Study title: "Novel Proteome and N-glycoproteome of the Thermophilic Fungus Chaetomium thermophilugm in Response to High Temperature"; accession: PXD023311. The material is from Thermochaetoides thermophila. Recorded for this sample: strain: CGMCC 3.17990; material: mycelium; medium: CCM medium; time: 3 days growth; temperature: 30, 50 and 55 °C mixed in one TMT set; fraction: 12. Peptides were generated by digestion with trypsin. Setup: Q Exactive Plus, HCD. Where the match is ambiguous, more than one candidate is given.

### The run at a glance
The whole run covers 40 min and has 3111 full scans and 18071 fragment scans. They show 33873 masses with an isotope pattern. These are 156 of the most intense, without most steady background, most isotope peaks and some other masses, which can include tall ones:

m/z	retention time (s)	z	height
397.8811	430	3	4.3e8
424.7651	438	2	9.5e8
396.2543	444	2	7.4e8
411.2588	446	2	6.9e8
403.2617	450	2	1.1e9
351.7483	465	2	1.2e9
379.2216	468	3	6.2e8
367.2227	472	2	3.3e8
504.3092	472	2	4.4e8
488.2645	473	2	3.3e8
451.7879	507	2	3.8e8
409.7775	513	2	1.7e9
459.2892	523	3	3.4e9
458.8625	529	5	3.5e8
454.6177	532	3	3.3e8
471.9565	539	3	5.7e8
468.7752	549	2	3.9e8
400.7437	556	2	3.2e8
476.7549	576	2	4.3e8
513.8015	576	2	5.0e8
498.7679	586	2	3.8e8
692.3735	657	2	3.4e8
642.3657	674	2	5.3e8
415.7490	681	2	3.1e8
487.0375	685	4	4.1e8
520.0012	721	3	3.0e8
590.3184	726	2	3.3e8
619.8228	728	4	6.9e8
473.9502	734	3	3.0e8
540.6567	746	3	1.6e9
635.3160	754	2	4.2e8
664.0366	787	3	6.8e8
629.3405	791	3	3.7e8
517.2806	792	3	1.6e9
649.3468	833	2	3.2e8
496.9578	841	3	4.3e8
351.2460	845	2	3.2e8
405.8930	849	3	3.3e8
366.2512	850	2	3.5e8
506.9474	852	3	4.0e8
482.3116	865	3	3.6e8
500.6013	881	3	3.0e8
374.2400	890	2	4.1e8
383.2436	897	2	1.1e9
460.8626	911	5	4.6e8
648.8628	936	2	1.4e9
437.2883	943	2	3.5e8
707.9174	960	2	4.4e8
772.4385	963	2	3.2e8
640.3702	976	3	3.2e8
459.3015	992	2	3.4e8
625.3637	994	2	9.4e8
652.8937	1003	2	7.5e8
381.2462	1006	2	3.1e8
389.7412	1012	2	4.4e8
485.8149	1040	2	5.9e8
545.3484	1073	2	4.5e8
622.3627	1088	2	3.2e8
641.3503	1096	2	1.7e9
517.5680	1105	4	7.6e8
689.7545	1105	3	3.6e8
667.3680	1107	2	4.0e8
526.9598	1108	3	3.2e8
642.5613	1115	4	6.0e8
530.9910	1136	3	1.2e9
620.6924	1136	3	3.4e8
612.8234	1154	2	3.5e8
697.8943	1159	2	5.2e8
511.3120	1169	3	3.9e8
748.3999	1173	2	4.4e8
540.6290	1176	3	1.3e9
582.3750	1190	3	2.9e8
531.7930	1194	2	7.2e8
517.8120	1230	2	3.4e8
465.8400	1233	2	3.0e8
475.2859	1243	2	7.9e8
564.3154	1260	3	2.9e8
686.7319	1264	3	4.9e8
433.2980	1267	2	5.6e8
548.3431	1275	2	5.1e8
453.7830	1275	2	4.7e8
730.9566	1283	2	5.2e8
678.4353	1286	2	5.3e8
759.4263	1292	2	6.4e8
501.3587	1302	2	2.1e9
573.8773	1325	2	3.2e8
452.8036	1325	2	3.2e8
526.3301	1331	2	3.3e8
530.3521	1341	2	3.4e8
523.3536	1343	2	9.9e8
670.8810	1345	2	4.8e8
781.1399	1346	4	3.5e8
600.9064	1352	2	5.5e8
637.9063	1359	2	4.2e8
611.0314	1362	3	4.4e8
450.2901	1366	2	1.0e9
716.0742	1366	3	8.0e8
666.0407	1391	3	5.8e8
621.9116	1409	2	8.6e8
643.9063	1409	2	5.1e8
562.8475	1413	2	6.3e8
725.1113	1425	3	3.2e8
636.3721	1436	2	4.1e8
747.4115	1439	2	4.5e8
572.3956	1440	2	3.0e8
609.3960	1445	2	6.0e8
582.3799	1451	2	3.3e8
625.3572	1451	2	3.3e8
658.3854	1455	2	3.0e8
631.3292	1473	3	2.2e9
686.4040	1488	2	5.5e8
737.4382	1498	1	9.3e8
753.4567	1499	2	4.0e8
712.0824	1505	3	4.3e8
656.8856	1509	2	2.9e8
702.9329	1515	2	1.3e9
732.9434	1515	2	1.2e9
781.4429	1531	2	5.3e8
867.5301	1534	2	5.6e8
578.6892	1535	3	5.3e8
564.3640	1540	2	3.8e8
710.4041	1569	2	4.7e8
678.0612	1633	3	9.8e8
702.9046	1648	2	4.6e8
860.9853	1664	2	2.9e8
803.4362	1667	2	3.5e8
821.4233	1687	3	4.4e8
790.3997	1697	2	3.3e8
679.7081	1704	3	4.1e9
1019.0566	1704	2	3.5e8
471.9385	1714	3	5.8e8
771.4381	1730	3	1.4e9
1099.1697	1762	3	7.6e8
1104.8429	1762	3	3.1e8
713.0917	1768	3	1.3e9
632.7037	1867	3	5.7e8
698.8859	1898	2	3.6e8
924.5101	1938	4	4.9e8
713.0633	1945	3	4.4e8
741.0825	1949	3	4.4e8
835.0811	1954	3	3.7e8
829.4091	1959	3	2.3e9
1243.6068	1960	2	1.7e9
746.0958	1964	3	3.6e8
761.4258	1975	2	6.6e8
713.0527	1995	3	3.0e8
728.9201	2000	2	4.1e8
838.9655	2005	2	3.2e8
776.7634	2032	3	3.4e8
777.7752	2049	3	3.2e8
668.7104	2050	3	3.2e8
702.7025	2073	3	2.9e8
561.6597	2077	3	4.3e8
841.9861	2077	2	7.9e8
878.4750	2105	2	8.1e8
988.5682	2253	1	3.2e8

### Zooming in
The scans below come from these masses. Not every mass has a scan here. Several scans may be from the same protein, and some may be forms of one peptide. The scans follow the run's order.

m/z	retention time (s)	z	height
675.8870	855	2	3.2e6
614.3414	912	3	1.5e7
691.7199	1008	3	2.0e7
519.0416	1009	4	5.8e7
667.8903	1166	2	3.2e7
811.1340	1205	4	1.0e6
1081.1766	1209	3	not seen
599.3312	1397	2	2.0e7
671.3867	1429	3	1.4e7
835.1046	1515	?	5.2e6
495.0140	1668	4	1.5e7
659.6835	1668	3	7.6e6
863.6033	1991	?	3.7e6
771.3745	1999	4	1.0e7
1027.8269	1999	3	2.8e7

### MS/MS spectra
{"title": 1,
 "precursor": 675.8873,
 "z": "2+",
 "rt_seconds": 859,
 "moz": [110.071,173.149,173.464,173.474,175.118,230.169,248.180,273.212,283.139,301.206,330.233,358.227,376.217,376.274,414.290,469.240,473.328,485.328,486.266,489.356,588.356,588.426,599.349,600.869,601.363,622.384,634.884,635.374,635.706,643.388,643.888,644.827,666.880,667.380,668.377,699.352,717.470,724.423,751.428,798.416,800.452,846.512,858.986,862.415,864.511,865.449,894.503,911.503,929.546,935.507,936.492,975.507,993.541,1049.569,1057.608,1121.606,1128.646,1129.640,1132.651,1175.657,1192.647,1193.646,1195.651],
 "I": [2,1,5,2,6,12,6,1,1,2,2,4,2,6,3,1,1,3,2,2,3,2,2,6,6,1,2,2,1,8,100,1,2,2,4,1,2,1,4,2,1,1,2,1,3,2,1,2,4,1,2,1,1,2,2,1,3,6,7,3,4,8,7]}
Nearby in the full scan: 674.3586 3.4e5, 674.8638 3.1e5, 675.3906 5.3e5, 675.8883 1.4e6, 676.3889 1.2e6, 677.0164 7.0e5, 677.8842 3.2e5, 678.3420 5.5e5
Likeliest peptide: [TMT6plex]-QM[Oxidation]EEVLK[TMT6plex] (90%); else [TMT6plex]-ALAHEIPVDR at M+1 (5%)
Protein: Reductase-like protein (CTHT_0011490, G0S0W6, Chaetomium thermophilum)
Peak assignments (top candidate): [(230.169, "intact tag"), (330.233, "a_1"), (358.227, "b_1"), (376.274, "y_1"), (489.356, "y_2"), (588.426, "y_3"), (643.888, "precursor-CH4SO 2+"), (666.880, "precursor-H2O 2+"), (667.380, "precursor-NH3 2+"), (699.352, "b_4-CH4SO"), (717.470, "y_4"), (798.416, "b_5-CH4SO"), (846.512, "y_5"), (862.415, "b_5"), (911.503, "b_6-CH4SO"), (929.546, "y_6-CH4SO"), (975.507, "b_6"), (993.541, "y_6")]

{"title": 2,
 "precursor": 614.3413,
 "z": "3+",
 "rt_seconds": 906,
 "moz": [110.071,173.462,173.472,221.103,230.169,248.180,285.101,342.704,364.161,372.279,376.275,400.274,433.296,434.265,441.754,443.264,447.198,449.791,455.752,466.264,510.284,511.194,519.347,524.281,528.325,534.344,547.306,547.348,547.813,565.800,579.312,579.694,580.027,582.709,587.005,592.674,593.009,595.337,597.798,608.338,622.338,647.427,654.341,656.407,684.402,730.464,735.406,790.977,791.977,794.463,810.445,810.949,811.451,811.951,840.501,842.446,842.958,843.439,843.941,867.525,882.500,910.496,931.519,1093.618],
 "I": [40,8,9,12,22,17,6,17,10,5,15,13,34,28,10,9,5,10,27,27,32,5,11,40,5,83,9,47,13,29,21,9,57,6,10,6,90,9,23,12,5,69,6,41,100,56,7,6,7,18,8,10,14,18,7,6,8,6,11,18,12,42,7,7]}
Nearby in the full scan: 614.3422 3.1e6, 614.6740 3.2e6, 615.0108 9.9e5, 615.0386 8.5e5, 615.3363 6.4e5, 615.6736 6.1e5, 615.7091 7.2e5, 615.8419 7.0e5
Likeliest peptide: [TMT6plex]-GLFHPEHM[Oxidation]ITGK[TMT6plex] (99%)
Protein: Tubulin alpha chain (CTHT_0015250, G0S1Y1, Chaetomium thermophilum)
Peak assignments: [(110.071, "imm(H)"), (230.169, "intact tag"), (285.101, "internal-HM[Oxidation]"), (342.704, "b_4 2+"), (364.161, "internal-HPE"), (372.279, "a_2"), (376.275, "y_1"), (400.274, "b_2"), (433.296, "y_2"), (434.265, "y_6-CH4SO 2+"), (455.752, "b_6 2+"), (466.264, "y_6 2+"), (511.194, "internal-PEHM[Oxidation]"), (519.347, "a_3"), (524.281, "b_7 2+"), (534.344, "y_3"), (547.348, "b_3"), (579.312, "y_8 2+"), (593.009, "precursor-CH4SO 3+"), (597.798, "b_8 2+"), (608.338, "precursor-H2O 3+"), (647.427, "y_4"), (654.341, "b_9 2+"), (656.407, "a_4"), (684.402, "b_4"), (730.464, "y_5-CH4SO"), (794.463, "y_5"), (867.525, "y_6-CH4SO"), (882.500, "a_6"), (910.496, "b_6"), (931.519, "y_6"), (1093.618, "y_8-CH4SO")]

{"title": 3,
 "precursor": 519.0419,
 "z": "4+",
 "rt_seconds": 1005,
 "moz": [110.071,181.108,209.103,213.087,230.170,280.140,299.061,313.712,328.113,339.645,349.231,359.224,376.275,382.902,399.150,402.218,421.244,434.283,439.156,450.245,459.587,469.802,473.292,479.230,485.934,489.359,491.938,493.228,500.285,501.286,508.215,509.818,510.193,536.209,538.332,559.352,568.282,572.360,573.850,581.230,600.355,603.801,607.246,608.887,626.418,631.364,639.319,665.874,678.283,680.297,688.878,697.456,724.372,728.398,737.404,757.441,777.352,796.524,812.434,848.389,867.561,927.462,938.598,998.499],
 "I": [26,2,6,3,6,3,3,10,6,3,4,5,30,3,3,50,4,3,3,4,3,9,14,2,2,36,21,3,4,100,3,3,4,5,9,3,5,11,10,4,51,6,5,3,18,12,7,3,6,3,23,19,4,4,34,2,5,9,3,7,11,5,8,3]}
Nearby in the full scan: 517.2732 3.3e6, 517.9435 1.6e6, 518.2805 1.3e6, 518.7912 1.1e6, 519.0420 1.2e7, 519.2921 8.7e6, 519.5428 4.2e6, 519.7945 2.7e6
Likeliest peptide: [TMT6plex]-GDVVPN[Deamidated]DAHAAVAHLK[TMT6plex] (99%)
Protein: Tubulin alpha chain (CTHT_0015250, G0S1Y1, Chaetomium thermophilum)
Peak assignments: [(110.071, "imm(H)"), (181.108, "internal-AH-CO"), (209.103, "internal-AH"), (213.087, "internal-PN[Deamidated]"), (230.170, "intact tag"), (280.140, "internal-AHA"), (313.712, "y_3 2+"), (328.113, "internal-PN[Deamidated]D"), (349.231, "y_4 2+"), (359.224, "y_8 3+"), (376.275, "y_1"), (382.902, "y_9 3+"), (399.150, "internal-PN[Deamidated]DA"), (402.218, "b_2"), (421.244, "y_10 3+"), (434.283, "y_6 2+"), (439.156, "internal-N[Deamidated]DAH"), (459.587, "y_11 3+"), (469.802, "y_7 2+"), (473.292, "a_3"), (489.359, "y_2"), (491.938, "y_12 3+"), (501.286, "b_3"), (536.209, "internal-PN[Deamidated]DAH"), (538.332, "y_8 2+"), (568.282, "b_9 2+"), (572.360, "a_4"), (573.850, "y_9 2+"), (600.355, "b_4"), (603.801, "b_10 2+"), (607.246, "internal-PN[Deamidated]DAHA"), (626.418, "y_3"), (631.364, "y_10 2+"), (639.319, "b_11 2+"), (688.878, "y_11 2+"), (697.456, "y_4"), (724.372, "b_13 2+"), (728.398, "y_12-H2O 2+"), (737.404, "y_12 2+"), (796.524, "y_5"), (812.434, "b_6"), (867.561, "y_6"), (927.462, "b_7"), (938.598, "y_7"), (998.499, "b_8")]

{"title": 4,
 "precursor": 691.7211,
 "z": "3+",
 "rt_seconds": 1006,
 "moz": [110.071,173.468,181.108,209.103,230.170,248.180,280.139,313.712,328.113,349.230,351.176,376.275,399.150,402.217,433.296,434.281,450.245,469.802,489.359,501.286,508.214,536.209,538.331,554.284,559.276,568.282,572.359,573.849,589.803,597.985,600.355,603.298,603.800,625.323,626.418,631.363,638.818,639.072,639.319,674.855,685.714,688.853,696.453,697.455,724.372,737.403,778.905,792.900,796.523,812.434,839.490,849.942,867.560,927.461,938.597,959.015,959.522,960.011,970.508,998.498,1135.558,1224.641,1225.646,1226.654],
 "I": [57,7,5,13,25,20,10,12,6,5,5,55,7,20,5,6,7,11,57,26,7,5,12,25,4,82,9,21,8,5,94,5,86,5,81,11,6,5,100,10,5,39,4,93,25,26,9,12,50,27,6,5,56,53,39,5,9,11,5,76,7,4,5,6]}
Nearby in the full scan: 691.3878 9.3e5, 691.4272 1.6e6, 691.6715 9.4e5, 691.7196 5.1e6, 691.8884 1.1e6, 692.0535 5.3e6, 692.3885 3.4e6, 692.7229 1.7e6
Same neutral mass as scan 3, in a different charge state and at about the same time. Recurring here: scan 3's y_6, y_6 2+, y_7, y_7 2+, y_8 2+, y_9 2+, y_10 2+ and y_12 2+.
Likeliest peptide: [TMT6plex]-GDVVPN[Deamidated]DAHAAVAHLK[TMT6plex] (98%)
Protein: Tubulin alpha chain (CTHT_0015250, G0S1Y1, Chaetomium thermophilum)
Peak assignments: [(110.071, "imm(H)"), (181.108, "internal-AH-CO"), (209.103, "internal-AH"), (230.170, "intact tag"), (280.139, "internal-AHA"), (313.712, "y_3 2+"), (328.113, "internal-PN[Deamidated]D"), (349.230, "y_4 2+"), (351.176, "internal-AHAA"), (376.275, "y_1"), (399.150, "internal-PN[Deamidated]DA"), (402.217, "b_2"), (434.281, "y_6 2+"), (469.802, "y_7 2+"), (489.359, "y_2"), (501.286, "b_3"), (536.209, "internal-PN[Deamidated]DAH"), (538.331, "y_8 2+"), (559.276, "b_9-H2O 2+"), (568.282, "b_9 2+"), (572.359, "a_4"), (573.849, "y_9 2+"), (600.355, "b_4"), (603.800, "b_10 2+"), (626.418, "y_3"), (631.363, "y_10 2+"), (639.319, "b_11 2+"), (685.714, "precursor-H2O 3+"), (688.853, "b_12 2+"), (697.455, "y_4"), (724.372, "b_13 2+"), (737.403, "y_12 2+"), (792.900, "b_14 2+"), (796.523, "y_5"), (812.434, "b_6"), (867.560, "y_6"), (927.461, "b_7"), (938.597, "y_7"), (970.508, "a_8"), (998.498, "b_8"), (1135.558, "b_9")]

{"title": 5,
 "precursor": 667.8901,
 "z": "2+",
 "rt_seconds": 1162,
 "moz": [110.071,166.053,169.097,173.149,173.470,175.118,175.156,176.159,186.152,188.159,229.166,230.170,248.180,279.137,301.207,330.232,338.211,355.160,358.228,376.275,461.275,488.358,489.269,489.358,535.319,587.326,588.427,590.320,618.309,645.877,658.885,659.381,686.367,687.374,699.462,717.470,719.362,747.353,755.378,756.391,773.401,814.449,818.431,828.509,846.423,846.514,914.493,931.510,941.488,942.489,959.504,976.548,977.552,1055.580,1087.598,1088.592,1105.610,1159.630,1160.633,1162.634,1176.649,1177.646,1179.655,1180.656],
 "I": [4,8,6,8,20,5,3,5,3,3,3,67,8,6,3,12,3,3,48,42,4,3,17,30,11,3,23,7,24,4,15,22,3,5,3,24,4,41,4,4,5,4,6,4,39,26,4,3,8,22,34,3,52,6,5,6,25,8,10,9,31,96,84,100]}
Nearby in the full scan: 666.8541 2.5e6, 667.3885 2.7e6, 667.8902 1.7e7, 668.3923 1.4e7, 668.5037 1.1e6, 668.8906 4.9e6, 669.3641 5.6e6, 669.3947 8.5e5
Compared with scan 1, this peptide measures about 15.99 Da lighter. Recurring here: that scan's b_1, y_1, y_2, y_3, y_4 and y_5. Moved by the same mass: scan 1's b_5 to 846.423, b_6 to 959.504, y_6 to 977.552.
Likeliest peptide: [TMT6plex]-QMEEVLK[TMT6plex] (99%)
Protein: Reductase-like protein (CTHT_0011490, G0S0W6, Chaetomium thermophilum)
Peak assignments: [(230.170, "intact tag"), (330.232, "a_1"), (358.228, "b_1"), (376.275, "y_1"), (461.275, "a_2"), (489.269, "b_2"), (489.358, "y_2"), (588.427, "y_3"), (590.320, "a_3"), (618.309, "b_3"), (658.885, "precursor-H2O 2+"), (659.381, "precursor-NH3 2+"), (699.462, "y_4-H2O"), (717.470, "y_4"), (719.362, "a_4"), (747.353, "b_4"), (818.431, "a_5"), (846.423, "b_5"), (846.514, "y_5"), (931.510, "a_6"), (941.488, "b_6-H2O"), (959.504, "b_6"), (977.552, "y_6")]

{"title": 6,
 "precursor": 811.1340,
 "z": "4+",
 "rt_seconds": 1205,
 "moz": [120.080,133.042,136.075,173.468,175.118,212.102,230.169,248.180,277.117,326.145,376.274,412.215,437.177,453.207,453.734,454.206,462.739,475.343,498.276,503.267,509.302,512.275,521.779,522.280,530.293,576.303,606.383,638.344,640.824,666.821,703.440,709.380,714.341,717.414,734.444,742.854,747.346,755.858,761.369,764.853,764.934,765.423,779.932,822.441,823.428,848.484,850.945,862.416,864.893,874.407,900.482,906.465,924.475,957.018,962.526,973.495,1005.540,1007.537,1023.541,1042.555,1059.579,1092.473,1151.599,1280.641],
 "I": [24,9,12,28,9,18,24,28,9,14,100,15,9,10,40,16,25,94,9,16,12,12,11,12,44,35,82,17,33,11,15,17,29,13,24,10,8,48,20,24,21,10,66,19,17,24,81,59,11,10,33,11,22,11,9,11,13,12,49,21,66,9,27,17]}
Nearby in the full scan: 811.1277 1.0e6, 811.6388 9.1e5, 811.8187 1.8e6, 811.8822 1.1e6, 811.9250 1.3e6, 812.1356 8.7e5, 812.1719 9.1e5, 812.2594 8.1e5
Likeliest peptide: [TMT6plex]-AAHEANTVQEM[Oxidation]TMSC[Carbamidomethyl]FEPNNQMVK[TMT6plex] (95%)
Protein: Tubulin alpha chain (CTHT_0015250, G0S1Y1, Chaetomium thermophilum)
Peak assignments: [(120.080, "imm(F)"), (133.042, "imm(C(cam))"), (212.102, "internal-PN"), (230.169, "intact tag"), (277.117, "internal-FE"), (326.145, "internal-PNN"), (376.274, "y_1"), (412.215, "b_6 2+"), (453.734, "b_7-H2O 2+"), (454.206, "internal-PNNQ"), (462.739, "b_7 2+"), (475.343, "y_2"), (503.267, "b_8-H2O 2+"), (509.302, "b_3"), (512.275, "b_8 2+"), (521.779, "y_7-NH3 2+"), (522.280, "y_7-NH3 2+ iso1"), (530.293, "y_7 2+"), (576.303, "b_9 2+"), (606.383, "y_3"), (638.344, "b_4"), (640.824, "b_10 2+"), (709.380, "b_5"), (714.341, "b_11 2+"), (717.414, "y_4-NH3"), (734.444, "y_4"), (755.858, "b_12-H2O 2+"), (823.428, "b_6"), (848.484, "y_5"), (864.893, "b_14-H2O 2+"), (906.465, "b_7-H2O"), (924.475, "b_7"), (962.526, "y_6"), (1023.541, "b_8"), (1042.555, "y_7-NH3"), (1059.579, "y_7"), (1151.599, "b_9"), (1280.641, "b_10")]

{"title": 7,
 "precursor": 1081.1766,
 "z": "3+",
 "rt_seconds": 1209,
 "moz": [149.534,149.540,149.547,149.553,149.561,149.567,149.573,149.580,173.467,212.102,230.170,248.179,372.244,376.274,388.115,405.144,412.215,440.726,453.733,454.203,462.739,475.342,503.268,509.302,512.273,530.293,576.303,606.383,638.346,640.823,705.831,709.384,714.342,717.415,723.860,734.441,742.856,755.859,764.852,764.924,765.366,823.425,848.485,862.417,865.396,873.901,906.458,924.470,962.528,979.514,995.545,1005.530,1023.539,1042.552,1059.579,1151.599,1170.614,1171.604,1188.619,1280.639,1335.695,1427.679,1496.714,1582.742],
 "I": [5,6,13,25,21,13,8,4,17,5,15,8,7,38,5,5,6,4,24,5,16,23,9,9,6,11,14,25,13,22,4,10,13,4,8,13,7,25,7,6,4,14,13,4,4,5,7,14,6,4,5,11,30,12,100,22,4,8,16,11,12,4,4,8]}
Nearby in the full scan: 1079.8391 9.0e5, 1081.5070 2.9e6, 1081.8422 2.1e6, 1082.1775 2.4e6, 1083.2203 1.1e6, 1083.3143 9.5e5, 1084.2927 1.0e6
The same neutral mass as scan 6, at another charge and at about the same time. The peaks in common include that scan's y_1, y_2, y_3, y_4, y_5, y_6, y_7 and y_7 2+.
Likeliest peptide: [TMT6plex]-AAHEANTVQEM[Oxidation]TMSC[Carbamidomethyl]FEPNNQMVK[TMT6plex] (98%)
Protein: Tubulin alpha chain (CTHT_0015250, G0S1Y1, Chaetomium thermophilum)
Peak assignments: [(212.102, "internal-PN"), (230.170, "intact tag"), (372.244, "b_2"), (376.274, "y_1"), (405.144, "internal-QEM[Oxidation]"), (412.215, "b_6 2+"), (453.733, "b_7-H2O 2+"), (454.203, "internal-PNNQ"), (462.739, "b_7 2+"), (475.342, "y_2"), (503.268, "b_8-H2O 2+"), (509.302, "b_3"), (512.273, "b_8 2+"), (530.293, "y_7 2+"), (576.303, "b_9 2+"), (606.383, "y_3"), (638.346, "b_4"), (640.823, "b_10 2+"), (705.831, "b_11-NH3 2+"), (709.384, "b_5"), (714.342, "b_11 2+"), (717.415, "y_4-NH3"), (734.441, "y_4"), (755.859, "b_12-H2O 2+"), (823.425, "b_6"), (848.485, "y_5"), (873.901, "b_14 2+"), (906.458, "b_7-H2O"), (924.470, "b_7"), (962.528, "y_6"), (995.545, "a_8"), (1005.530, "b_8-H2O"), (1023.539, "b_8"), (1042.552, "y_7-NH3"), (1059.579, "y_7"), (1151.599, "b_9"), (1170.614, "y_8-H2O"), (1171.604, "y_8-NH3"), (1188.619, "y_8"), (1280.639, "b_10"), (1335.695, "y_9"), (1427.679, "b_11"), (1582.742, "y_11")]

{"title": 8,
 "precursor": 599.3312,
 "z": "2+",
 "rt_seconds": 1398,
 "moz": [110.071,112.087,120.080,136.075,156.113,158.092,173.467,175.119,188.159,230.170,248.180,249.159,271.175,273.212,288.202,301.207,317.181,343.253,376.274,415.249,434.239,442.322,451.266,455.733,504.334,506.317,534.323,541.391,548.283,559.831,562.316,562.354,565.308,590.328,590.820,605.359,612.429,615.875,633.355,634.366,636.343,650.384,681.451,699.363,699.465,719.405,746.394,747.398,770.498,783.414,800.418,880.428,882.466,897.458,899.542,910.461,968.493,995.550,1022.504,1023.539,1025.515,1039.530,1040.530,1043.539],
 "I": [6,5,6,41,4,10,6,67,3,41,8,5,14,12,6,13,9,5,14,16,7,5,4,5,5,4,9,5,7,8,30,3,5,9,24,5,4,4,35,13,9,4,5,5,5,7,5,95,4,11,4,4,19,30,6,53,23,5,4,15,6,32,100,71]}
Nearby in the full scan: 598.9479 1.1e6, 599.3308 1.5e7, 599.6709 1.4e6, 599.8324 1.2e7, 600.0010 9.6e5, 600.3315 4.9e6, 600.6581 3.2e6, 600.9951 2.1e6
Likeliest peptide: [TMT6plex]-ANFANYLR (99%)
Protein: General negative regulator of transcription subunit 1 (CTHT_0042750, G0SAL9, Chaetomium thermophilum)
Peak assignments: [(112.087, "imm(R-NH3)"), (120.080, "imm(F)"), (136.075, "imm(Y)"), (158.092, "y_1-NH3"), (175.119, "y_1"), (230.170, "intact tag"), (271.175, "y_2-NH3"), (273.212, "a_1"), (288.202, "y_2"), (301.207, "b_1"), (415.249, "b_2"), (434.239, "y_3-NH3"), (451.266, "y_3"), (534.323, "a_3"), (548.283, "y_4-NH3"), (562.316, "b_3"), (565.308, "y_4"), (590.328, "precursor-H2O 2+"), (590.820, "precursor-NH3 2+"), (605.359, "a_4"), (633.355, "b_4"), (636.343, "y_5"), (719.405, "a_5"), (747.398, "b_5"), (783.414, "y_6"), (880.428, "y_7-NH3"), (882.466, "a_6"), (897.458, "y_7"), (910.461, "b_6"), (995.550, "a_7"), (1023.539, "b_7")]

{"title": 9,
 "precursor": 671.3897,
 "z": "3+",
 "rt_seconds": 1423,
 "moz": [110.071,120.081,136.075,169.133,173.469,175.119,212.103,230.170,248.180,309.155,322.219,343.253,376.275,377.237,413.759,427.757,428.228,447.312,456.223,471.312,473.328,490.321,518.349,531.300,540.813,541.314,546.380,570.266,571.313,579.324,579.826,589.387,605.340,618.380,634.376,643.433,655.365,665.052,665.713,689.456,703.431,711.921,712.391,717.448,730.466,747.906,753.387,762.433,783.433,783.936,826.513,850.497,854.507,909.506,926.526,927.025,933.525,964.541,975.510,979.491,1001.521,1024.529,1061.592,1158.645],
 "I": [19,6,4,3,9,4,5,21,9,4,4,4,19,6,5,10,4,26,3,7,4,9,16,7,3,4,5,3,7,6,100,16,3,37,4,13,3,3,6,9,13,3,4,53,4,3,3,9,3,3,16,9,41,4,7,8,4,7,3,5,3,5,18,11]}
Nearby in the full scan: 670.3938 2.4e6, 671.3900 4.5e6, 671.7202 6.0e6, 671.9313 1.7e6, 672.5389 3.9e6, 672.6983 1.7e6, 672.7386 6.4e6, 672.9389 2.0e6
Likeliest peptide: [TMT6plex]-FIQVHPPNFNAAAK[TMT6plex] (90%)
Protein: General negative regulator of transcription subunit 1 (CTHT_0042750, G0SAL9, Chaetomium thermophilum)
Peak assignments: [(110.071, "imm(H)"), (120.081, "imm(F)"), (212.103, "internal-PN"), (230.170, "intact tag"), (309.155, "internal-PPN"), (376.275, "y_1"), (377.237, "b_1"), (427.757, "b_5 2+"), (447.312, "y_2"), (456.223, "internal-PPNF"), (490.321, "b_2"), (518.349, "y_3"), (531.300, "y_8 2+"), (570.266, "internal-PPNFN"), (571.313, "y_9-NH3 2+"), (579.826, "y_9 2+"), (589.387, "y_4"), (618.380, "b_3"), (655.365, "b_9 2+"), (665.713, "precursor-NH3 3+"), (689.456, "a_4"), (703.431, "y_5"), (712.391, "b_10 2+"), (717.448, "b_4"), (747.906, "b_11 2+"), (826.513, "a_5"), (850.497, "y_6"), (854.507, "b_5"), (964.541, "y_7"), (1061.592, "y_8"), (1158.645, "y_9")]
Probable co-eluting peptide: [TMT6plex]-IQYQFDEESPVAK[TMT6plex], charge 3, m/z 671.36; its peaks: b_2 471.312, y_3 546.380, b_3 634.376, y_4 643.433, y_5 730.466, b_4 762.433, b_5 909.506, b_6 1024.529

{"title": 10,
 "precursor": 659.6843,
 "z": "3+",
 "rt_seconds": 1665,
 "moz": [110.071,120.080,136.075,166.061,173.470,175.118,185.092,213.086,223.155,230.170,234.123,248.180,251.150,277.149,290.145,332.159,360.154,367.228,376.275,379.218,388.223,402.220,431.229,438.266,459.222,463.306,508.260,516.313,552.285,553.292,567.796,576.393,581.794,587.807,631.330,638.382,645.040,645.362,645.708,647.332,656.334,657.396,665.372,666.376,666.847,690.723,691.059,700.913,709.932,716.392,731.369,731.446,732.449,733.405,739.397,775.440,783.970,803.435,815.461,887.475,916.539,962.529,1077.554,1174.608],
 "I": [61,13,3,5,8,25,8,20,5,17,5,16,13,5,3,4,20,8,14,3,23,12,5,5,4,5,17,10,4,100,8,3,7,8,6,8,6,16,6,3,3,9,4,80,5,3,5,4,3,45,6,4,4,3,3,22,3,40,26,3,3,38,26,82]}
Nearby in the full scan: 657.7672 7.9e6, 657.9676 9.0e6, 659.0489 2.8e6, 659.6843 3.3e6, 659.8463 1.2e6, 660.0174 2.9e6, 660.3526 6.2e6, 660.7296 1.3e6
Likeliest peptide: [TMT6plex]-HADLHPDFVAELLDR (99%)
Protein: General negative regulator of transcription subunit 1 (CTHT_0042750, G0SAL9, Chaetomium thermophilum)
Peak assignments: [(110.071, "imm(H)"), (120.080, "imm(F)"), (175.118, "y_1"), (185.092, "internal-PD-CO"), (213.086, "internal-PD"), (223.155, "internal-LH-CO"), (230.170, "intact tag"), (251.150, "internal-LH"), (277.149, "b_3 2+"), (290.145, "y_2"), (360.154, "internal-PDF"), (367.228, "b_1"), (402.220, "b_5 2+"), (438.266, "b_2"), (459.222, "internal-PDFV"), (508.260, "b_7 2+"), (516.313, "y_4"), (553.292, "b_3"), (581.794, "b_8 2+"), (587.807, "y_10 2+"), (631.330, "b_9 2+"), (638.382, "a_4"), (645.362, "y_5"), (647.332, "y_11-H2O 2+"), (656.334, "y_11 2+"), (666.376, "b_4"), (666.847, "b_10 2+"), (716.392, "y_6"), (731.369, "b_11 2+"), (775.440, "a_5"), (803.435, "b_5"), (815.461, "y_7"), (962.529, "y_8"), (1077.554, "y_9"), (1174.608, "y_10")]

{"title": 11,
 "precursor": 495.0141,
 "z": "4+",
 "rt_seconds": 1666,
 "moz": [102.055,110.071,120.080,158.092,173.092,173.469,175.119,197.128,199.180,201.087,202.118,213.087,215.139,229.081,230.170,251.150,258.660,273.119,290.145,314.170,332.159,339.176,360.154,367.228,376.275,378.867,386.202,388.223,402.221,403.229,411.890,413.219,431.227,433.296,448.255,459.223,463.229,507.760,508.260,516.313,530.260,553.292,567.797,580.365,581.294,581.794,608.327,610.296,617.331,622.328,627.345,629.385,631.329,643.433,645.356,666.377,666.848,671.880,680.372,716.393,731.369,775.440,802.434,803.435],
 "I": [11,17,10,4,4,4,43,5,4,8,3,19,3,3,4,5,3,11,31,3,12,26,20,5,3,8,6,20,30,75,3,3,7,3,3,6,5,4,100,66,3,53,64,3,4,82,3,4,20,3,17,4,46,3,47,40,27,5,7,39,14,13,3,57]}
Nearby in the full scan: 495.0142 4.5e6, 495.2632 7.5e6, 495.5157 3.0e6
Same neutral mass as scan 10, at another charge and at about the same time. Shared peaks include that scan's b_9 2+, b_10 2+, b_11 2+, y_1, y_2, y_4, y_5 and y_6.
Likeliest peptide: [TMT6plex]-HADLHPDFVAELLDR (99%)
Protein: General negative regulator of transcription subunit 1 (CTHT_0042750, G0SAL9, Chaetomium thermophilum)
Peak assignments: [(102.055, "imm(E)"), (110.071, "imm(H)"), (120.080, "imm(F)"), (158.092, "y_1-NH3"), (173.092, "internal-AE-CO"), (175.119, "y_1"), (201.087, "internal-AE"), (202.118, "y_3 2+"), (213.087, "internal-PD"), (230.170, "intact tag"), (251.150, "internal-LH"), (258.660, "y_4 2+"), (273.119, "y_2-NH3"), (290.145, "y_2"), (314.170, "internal-AEL"), (339.176, "b_7 3+"), (360.154, "internal-PDF"), (367.228, "b_1"), (386.202, "y_3-NH3"), (402.221, "b_5 2+"), (403.229, "y_3"), (459.223, "internal-PDFV"), (463.229, "internal-DLHP"), (508.260, "b_7 2+"), (516.313, "y_4"), (530.260, "internal-PDFVA"), (553.292, "b_3"), (581.794, "b_8 2+"), (622.328, "b_9-H2O 2+"), (627.345, "y_5-H2O"), (631.329, "b_9 2+"), (645.356, "y_5"), (666.377, "b_4"), (666.848, "b_10 2+"), (716.393, "y_6"), (731.369, "b_11 2+"), (775.440, "a_5"), (803.435, "b_5")]

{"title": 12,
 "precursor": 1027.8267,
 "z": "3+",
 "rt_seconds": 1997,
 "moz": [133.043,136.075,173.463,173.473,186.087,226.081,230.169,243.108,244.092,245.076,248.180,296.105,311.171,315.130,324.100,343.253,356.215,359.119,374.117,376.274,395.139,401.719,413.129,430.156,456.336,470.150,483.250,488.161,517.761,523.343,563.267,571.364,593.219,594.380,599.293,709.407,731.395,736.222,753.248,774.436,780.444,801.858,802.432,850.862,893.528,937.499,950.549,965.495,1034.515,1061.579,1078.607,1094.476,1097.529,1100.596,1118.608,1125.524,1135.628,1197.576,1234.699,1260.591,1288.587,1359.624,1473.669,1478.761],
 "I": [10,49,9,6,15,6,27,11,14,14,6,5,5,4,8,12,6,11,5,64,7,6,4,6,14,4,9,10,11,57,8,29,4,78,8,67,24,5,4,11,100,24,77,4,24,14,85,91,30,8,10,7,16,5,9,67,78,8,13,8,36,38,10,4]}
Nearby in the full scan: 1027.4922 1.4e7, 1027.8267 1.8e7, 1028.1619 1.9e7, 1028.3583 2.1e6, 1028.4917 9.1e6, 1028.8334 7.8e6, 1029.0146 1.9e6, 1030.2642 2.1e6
Likeliest peptide: [TMT6plex]-LIDC[Carbamidomethyl]AYC[Carbamidomethyl]YANEDEVGQGLADAFK[TMT6plex] at M+1 (99%)
Protein: Reductase-like protein (CTHT_0011490, G0S0W6, Chaetomium thermophilum)
Peak assignments: [(133.043, "imm(C(cam))"), (136.075, "imm(Y)"), (186.087, "internal-AN"), (226.081, "internal-NE-H2O"), (230.169, "intact tag"), (243.108, "internal-GQG"), (244.092, "internal-NE"), (245.076, "internal-ED"), (296.105, "internal-YC[Carbamidomethyl]-CO"), (315.130, "internal-ANE"), (324.100, "internal-YC[Carbamidomethyl]"), (343.253, "b_1"), (359.119, "internal-NED"), (374.117, "internal-EDE"), (376.274, "y_1"), (395.139, "internal-C[Carbamidomethyl]AY"), (430.156, "internal-ANED"), (456.336, "b_2"), (488.161, "internal-NEDE"), (523.343, "y_2"), (571.364, "b_3"), (594.380, "y_3"), (709.407, "y_4"), (731.395, "b_4"), (774.436, "a_5"), (780.444, "y_5"), (802.432, "b_5"), (893.528, "y_6"), (937.499, "a_6"), (950.549, "y_7"), (965.495, "b_6"), (1061.579, "y_8-NH3"), (1078.607, "y_8"), (1097.529, "a_7"), (1118.608, "y_9-NH3"), (1125.524, "b_7"), (1135.628, "y_9"), (1234.699, "y_10"), (1260.591, "a_8"), (1288.587, "b_8"), (1359.624, "b_9"), (1473.669, "b_10"), (1478.761, "y_12")]

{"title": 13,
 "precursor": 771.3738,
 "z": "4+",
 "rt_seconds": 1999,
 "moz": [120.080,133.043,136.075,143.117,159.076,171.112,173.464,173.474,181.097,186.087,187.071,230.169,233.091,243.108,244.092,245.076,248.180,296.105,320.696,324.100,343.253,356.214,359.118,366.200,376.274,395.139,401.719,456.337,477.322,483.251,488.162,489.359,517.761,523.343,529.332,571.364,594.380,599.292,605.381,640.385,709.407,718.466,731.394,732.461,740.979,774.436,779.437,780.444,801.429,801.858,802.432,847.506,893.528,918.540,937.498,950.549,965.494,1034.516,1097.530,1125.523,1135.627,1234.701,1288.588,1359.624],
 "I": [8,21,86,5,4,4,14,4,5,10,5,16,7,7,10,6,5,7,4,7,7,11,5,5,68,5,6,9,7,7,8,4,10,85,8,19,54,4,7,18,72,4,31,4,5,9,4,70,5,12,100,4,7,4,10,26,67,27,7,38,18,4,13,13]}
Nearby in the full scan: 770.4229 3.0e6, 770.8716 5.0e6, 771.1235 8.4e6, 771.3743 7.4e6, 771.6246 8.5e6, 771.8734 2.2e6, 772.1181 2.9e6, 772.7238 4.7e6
Likeliest peptide: [TMT6plex]-LIDC[Carbamidomethyl]AYC[Carbamidomethyl]YANEDEVGQGLADAFK[TMT6plex] at M+2 (99%)
Protein: Reductase-like protein (CTHT_0011490, G0S0W6, Chaetomium thermophilum)
Peak assignments: [(120.080, "imm(F)"), (133.043, "imm(C(cam))"), (136.075, "imm(Y)"), (143.117, "internal-GL-CO"), (159.076, "internal-AD-CO"), (171.112, "internal-GL"), (186.087, "internal-AN"), (187.071, "internal-AD"), (230.169, "intact tag"), (243.108, "internal-GQG"), (244.092, "internal-NE"), (245.076, "internal-ED"), (296.105, "internal-YC[Carbamidomethyl]-CO"), (324.100, "internal-YC[Carbamidomethyl]"), (343.253, "b_1"), (359.118, "internal-NED"), (376.274, "y_1"), (395.139, "internal-C[Carbamidomethyl]AY"), (456.337, "b_2"), (488.162, "internal-NEDE"), (523.343, "y_2"), (571.364, "b_3"), (594.380, "y_3"), (709.407, "y_4"), (731.394, "b_4"), (774.436, "a_5"), (780.444, "y_5"), (802.432, "b_5"), (893.528, "y_6"), (937.498, "a_6"), (950.549, "y_7"), (965.494, "b_6"), (1097.530, "a_7"), (1125.523, "b_7"), (1135.627, "y_9"), (1234.701, "y_10"), (1288.588, "b_8"), (1359.624, "b_9")]

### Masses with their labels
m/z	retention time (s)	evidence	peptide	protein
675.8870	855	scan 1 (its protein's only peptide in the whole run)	[TMT6plex]-QM[Oxidation]EEVLK[TMT6plex]	Reductase-like protein (G0S0W6) (rests on one peptide)
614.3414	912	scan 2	[TMT6plex]-GLFHPEHM[Oxidation]ITGK[TMT6plex]	Tubulin alpha chain (G0S1Y1)
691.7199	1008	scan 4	[TMT6plex]-GDVVPN[Deamidated]DAHAAVAHLK[TMT6plex]	Tubulin alpha chain (G0S1Y1)
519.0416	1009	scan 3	[TMT6plex]-GDVVPN[Deamidated]DAHAAVAHLK[TMT6plex]	Tubulin alpha chain (G0S1Y1)
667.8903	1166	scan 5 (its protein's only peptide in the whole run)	[TMT6plex]-QMEEVLK[TMT6plex]	Reductase-like protein (G0S0W6) (rests on one peptide)
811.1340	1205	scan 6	[TMT6plex]-AAHEANTVQEM[Oxidation]TMSC[Carbamidomethyl]FEPNNQMVK[TMT6plex]	Tubulin alpha chain (G0S1Y1)
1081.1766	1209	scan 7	[TMT6plex]-AAHEANTVQEM[Oxidation]TMSC[Carbamidomethyl]FEPNNQMVK[TMT6plex]	Tubulin alpha chain (G0S1Y1)
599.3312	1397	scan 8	[TMT6plex]-ANFANYLR	General negative regulator of transcription subunit 1 (G0SAL9)
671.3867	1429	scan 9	[TMT6plex]-FIQVHPPNFNAAAK[TMT6plex]	General negative regulator of transcription subunit 1 (G0SAL9)
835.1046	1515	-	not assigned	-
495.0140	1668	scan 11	[TMT6plex]-HADLHPDFVAELLDR	General negative regulator of transcription subunit 1 (G0SAL9)
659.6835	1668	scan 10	[TMT6plex]-HADLHPDFVAELLDR	General negative regulator of transcription subunit 1 (G0SAL9)
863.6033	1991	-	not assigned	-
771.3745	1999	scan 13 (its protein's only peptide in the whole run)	[TMT6plex]-LIDC[Carbamidomethyl]AYC[Carbamidomethyl]YANEDEVGQGLADAFK[TMT6plex] at M+2	Reductase-like protein (G0S0W6) (rests on one peptide)
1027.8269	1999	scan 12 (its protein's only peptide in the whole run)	[TMT6plex]-LIDC[Carbamidomethyl]AYC[Carbamidomethyl]YANEDEVGQGLADAFK[TMT6plex] at M+1	Reductase-like protein (G0S0W6) (rests on one peptide)

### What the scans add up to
- Scans 1, 5, 12 and 13: 2 peptides of Reductase-like protein (CTHT_0011490, G0S0W6, Chaetomium thermophilum). These scans cover residues 43-65 and 146-152 of its 310 residues.
- Scans 2, 3, 4, 6 and 7: 3 peptides of Tubulin alpha chain (CTHT_0015250, G0S1Y1, Chaetomium thermophilum). These scans cover residues 85-96, 281-304 and 321-336 of its 449 residues.
- Scans 8, 9, 10 and 11: 3 peptides of General negative regulator of transcription subunit 1 (CTHT_0042750, G0SAL9, Chaetomium thermophilum). These scans cover residues 217-245 and 1273-1280 of its 2193 residues.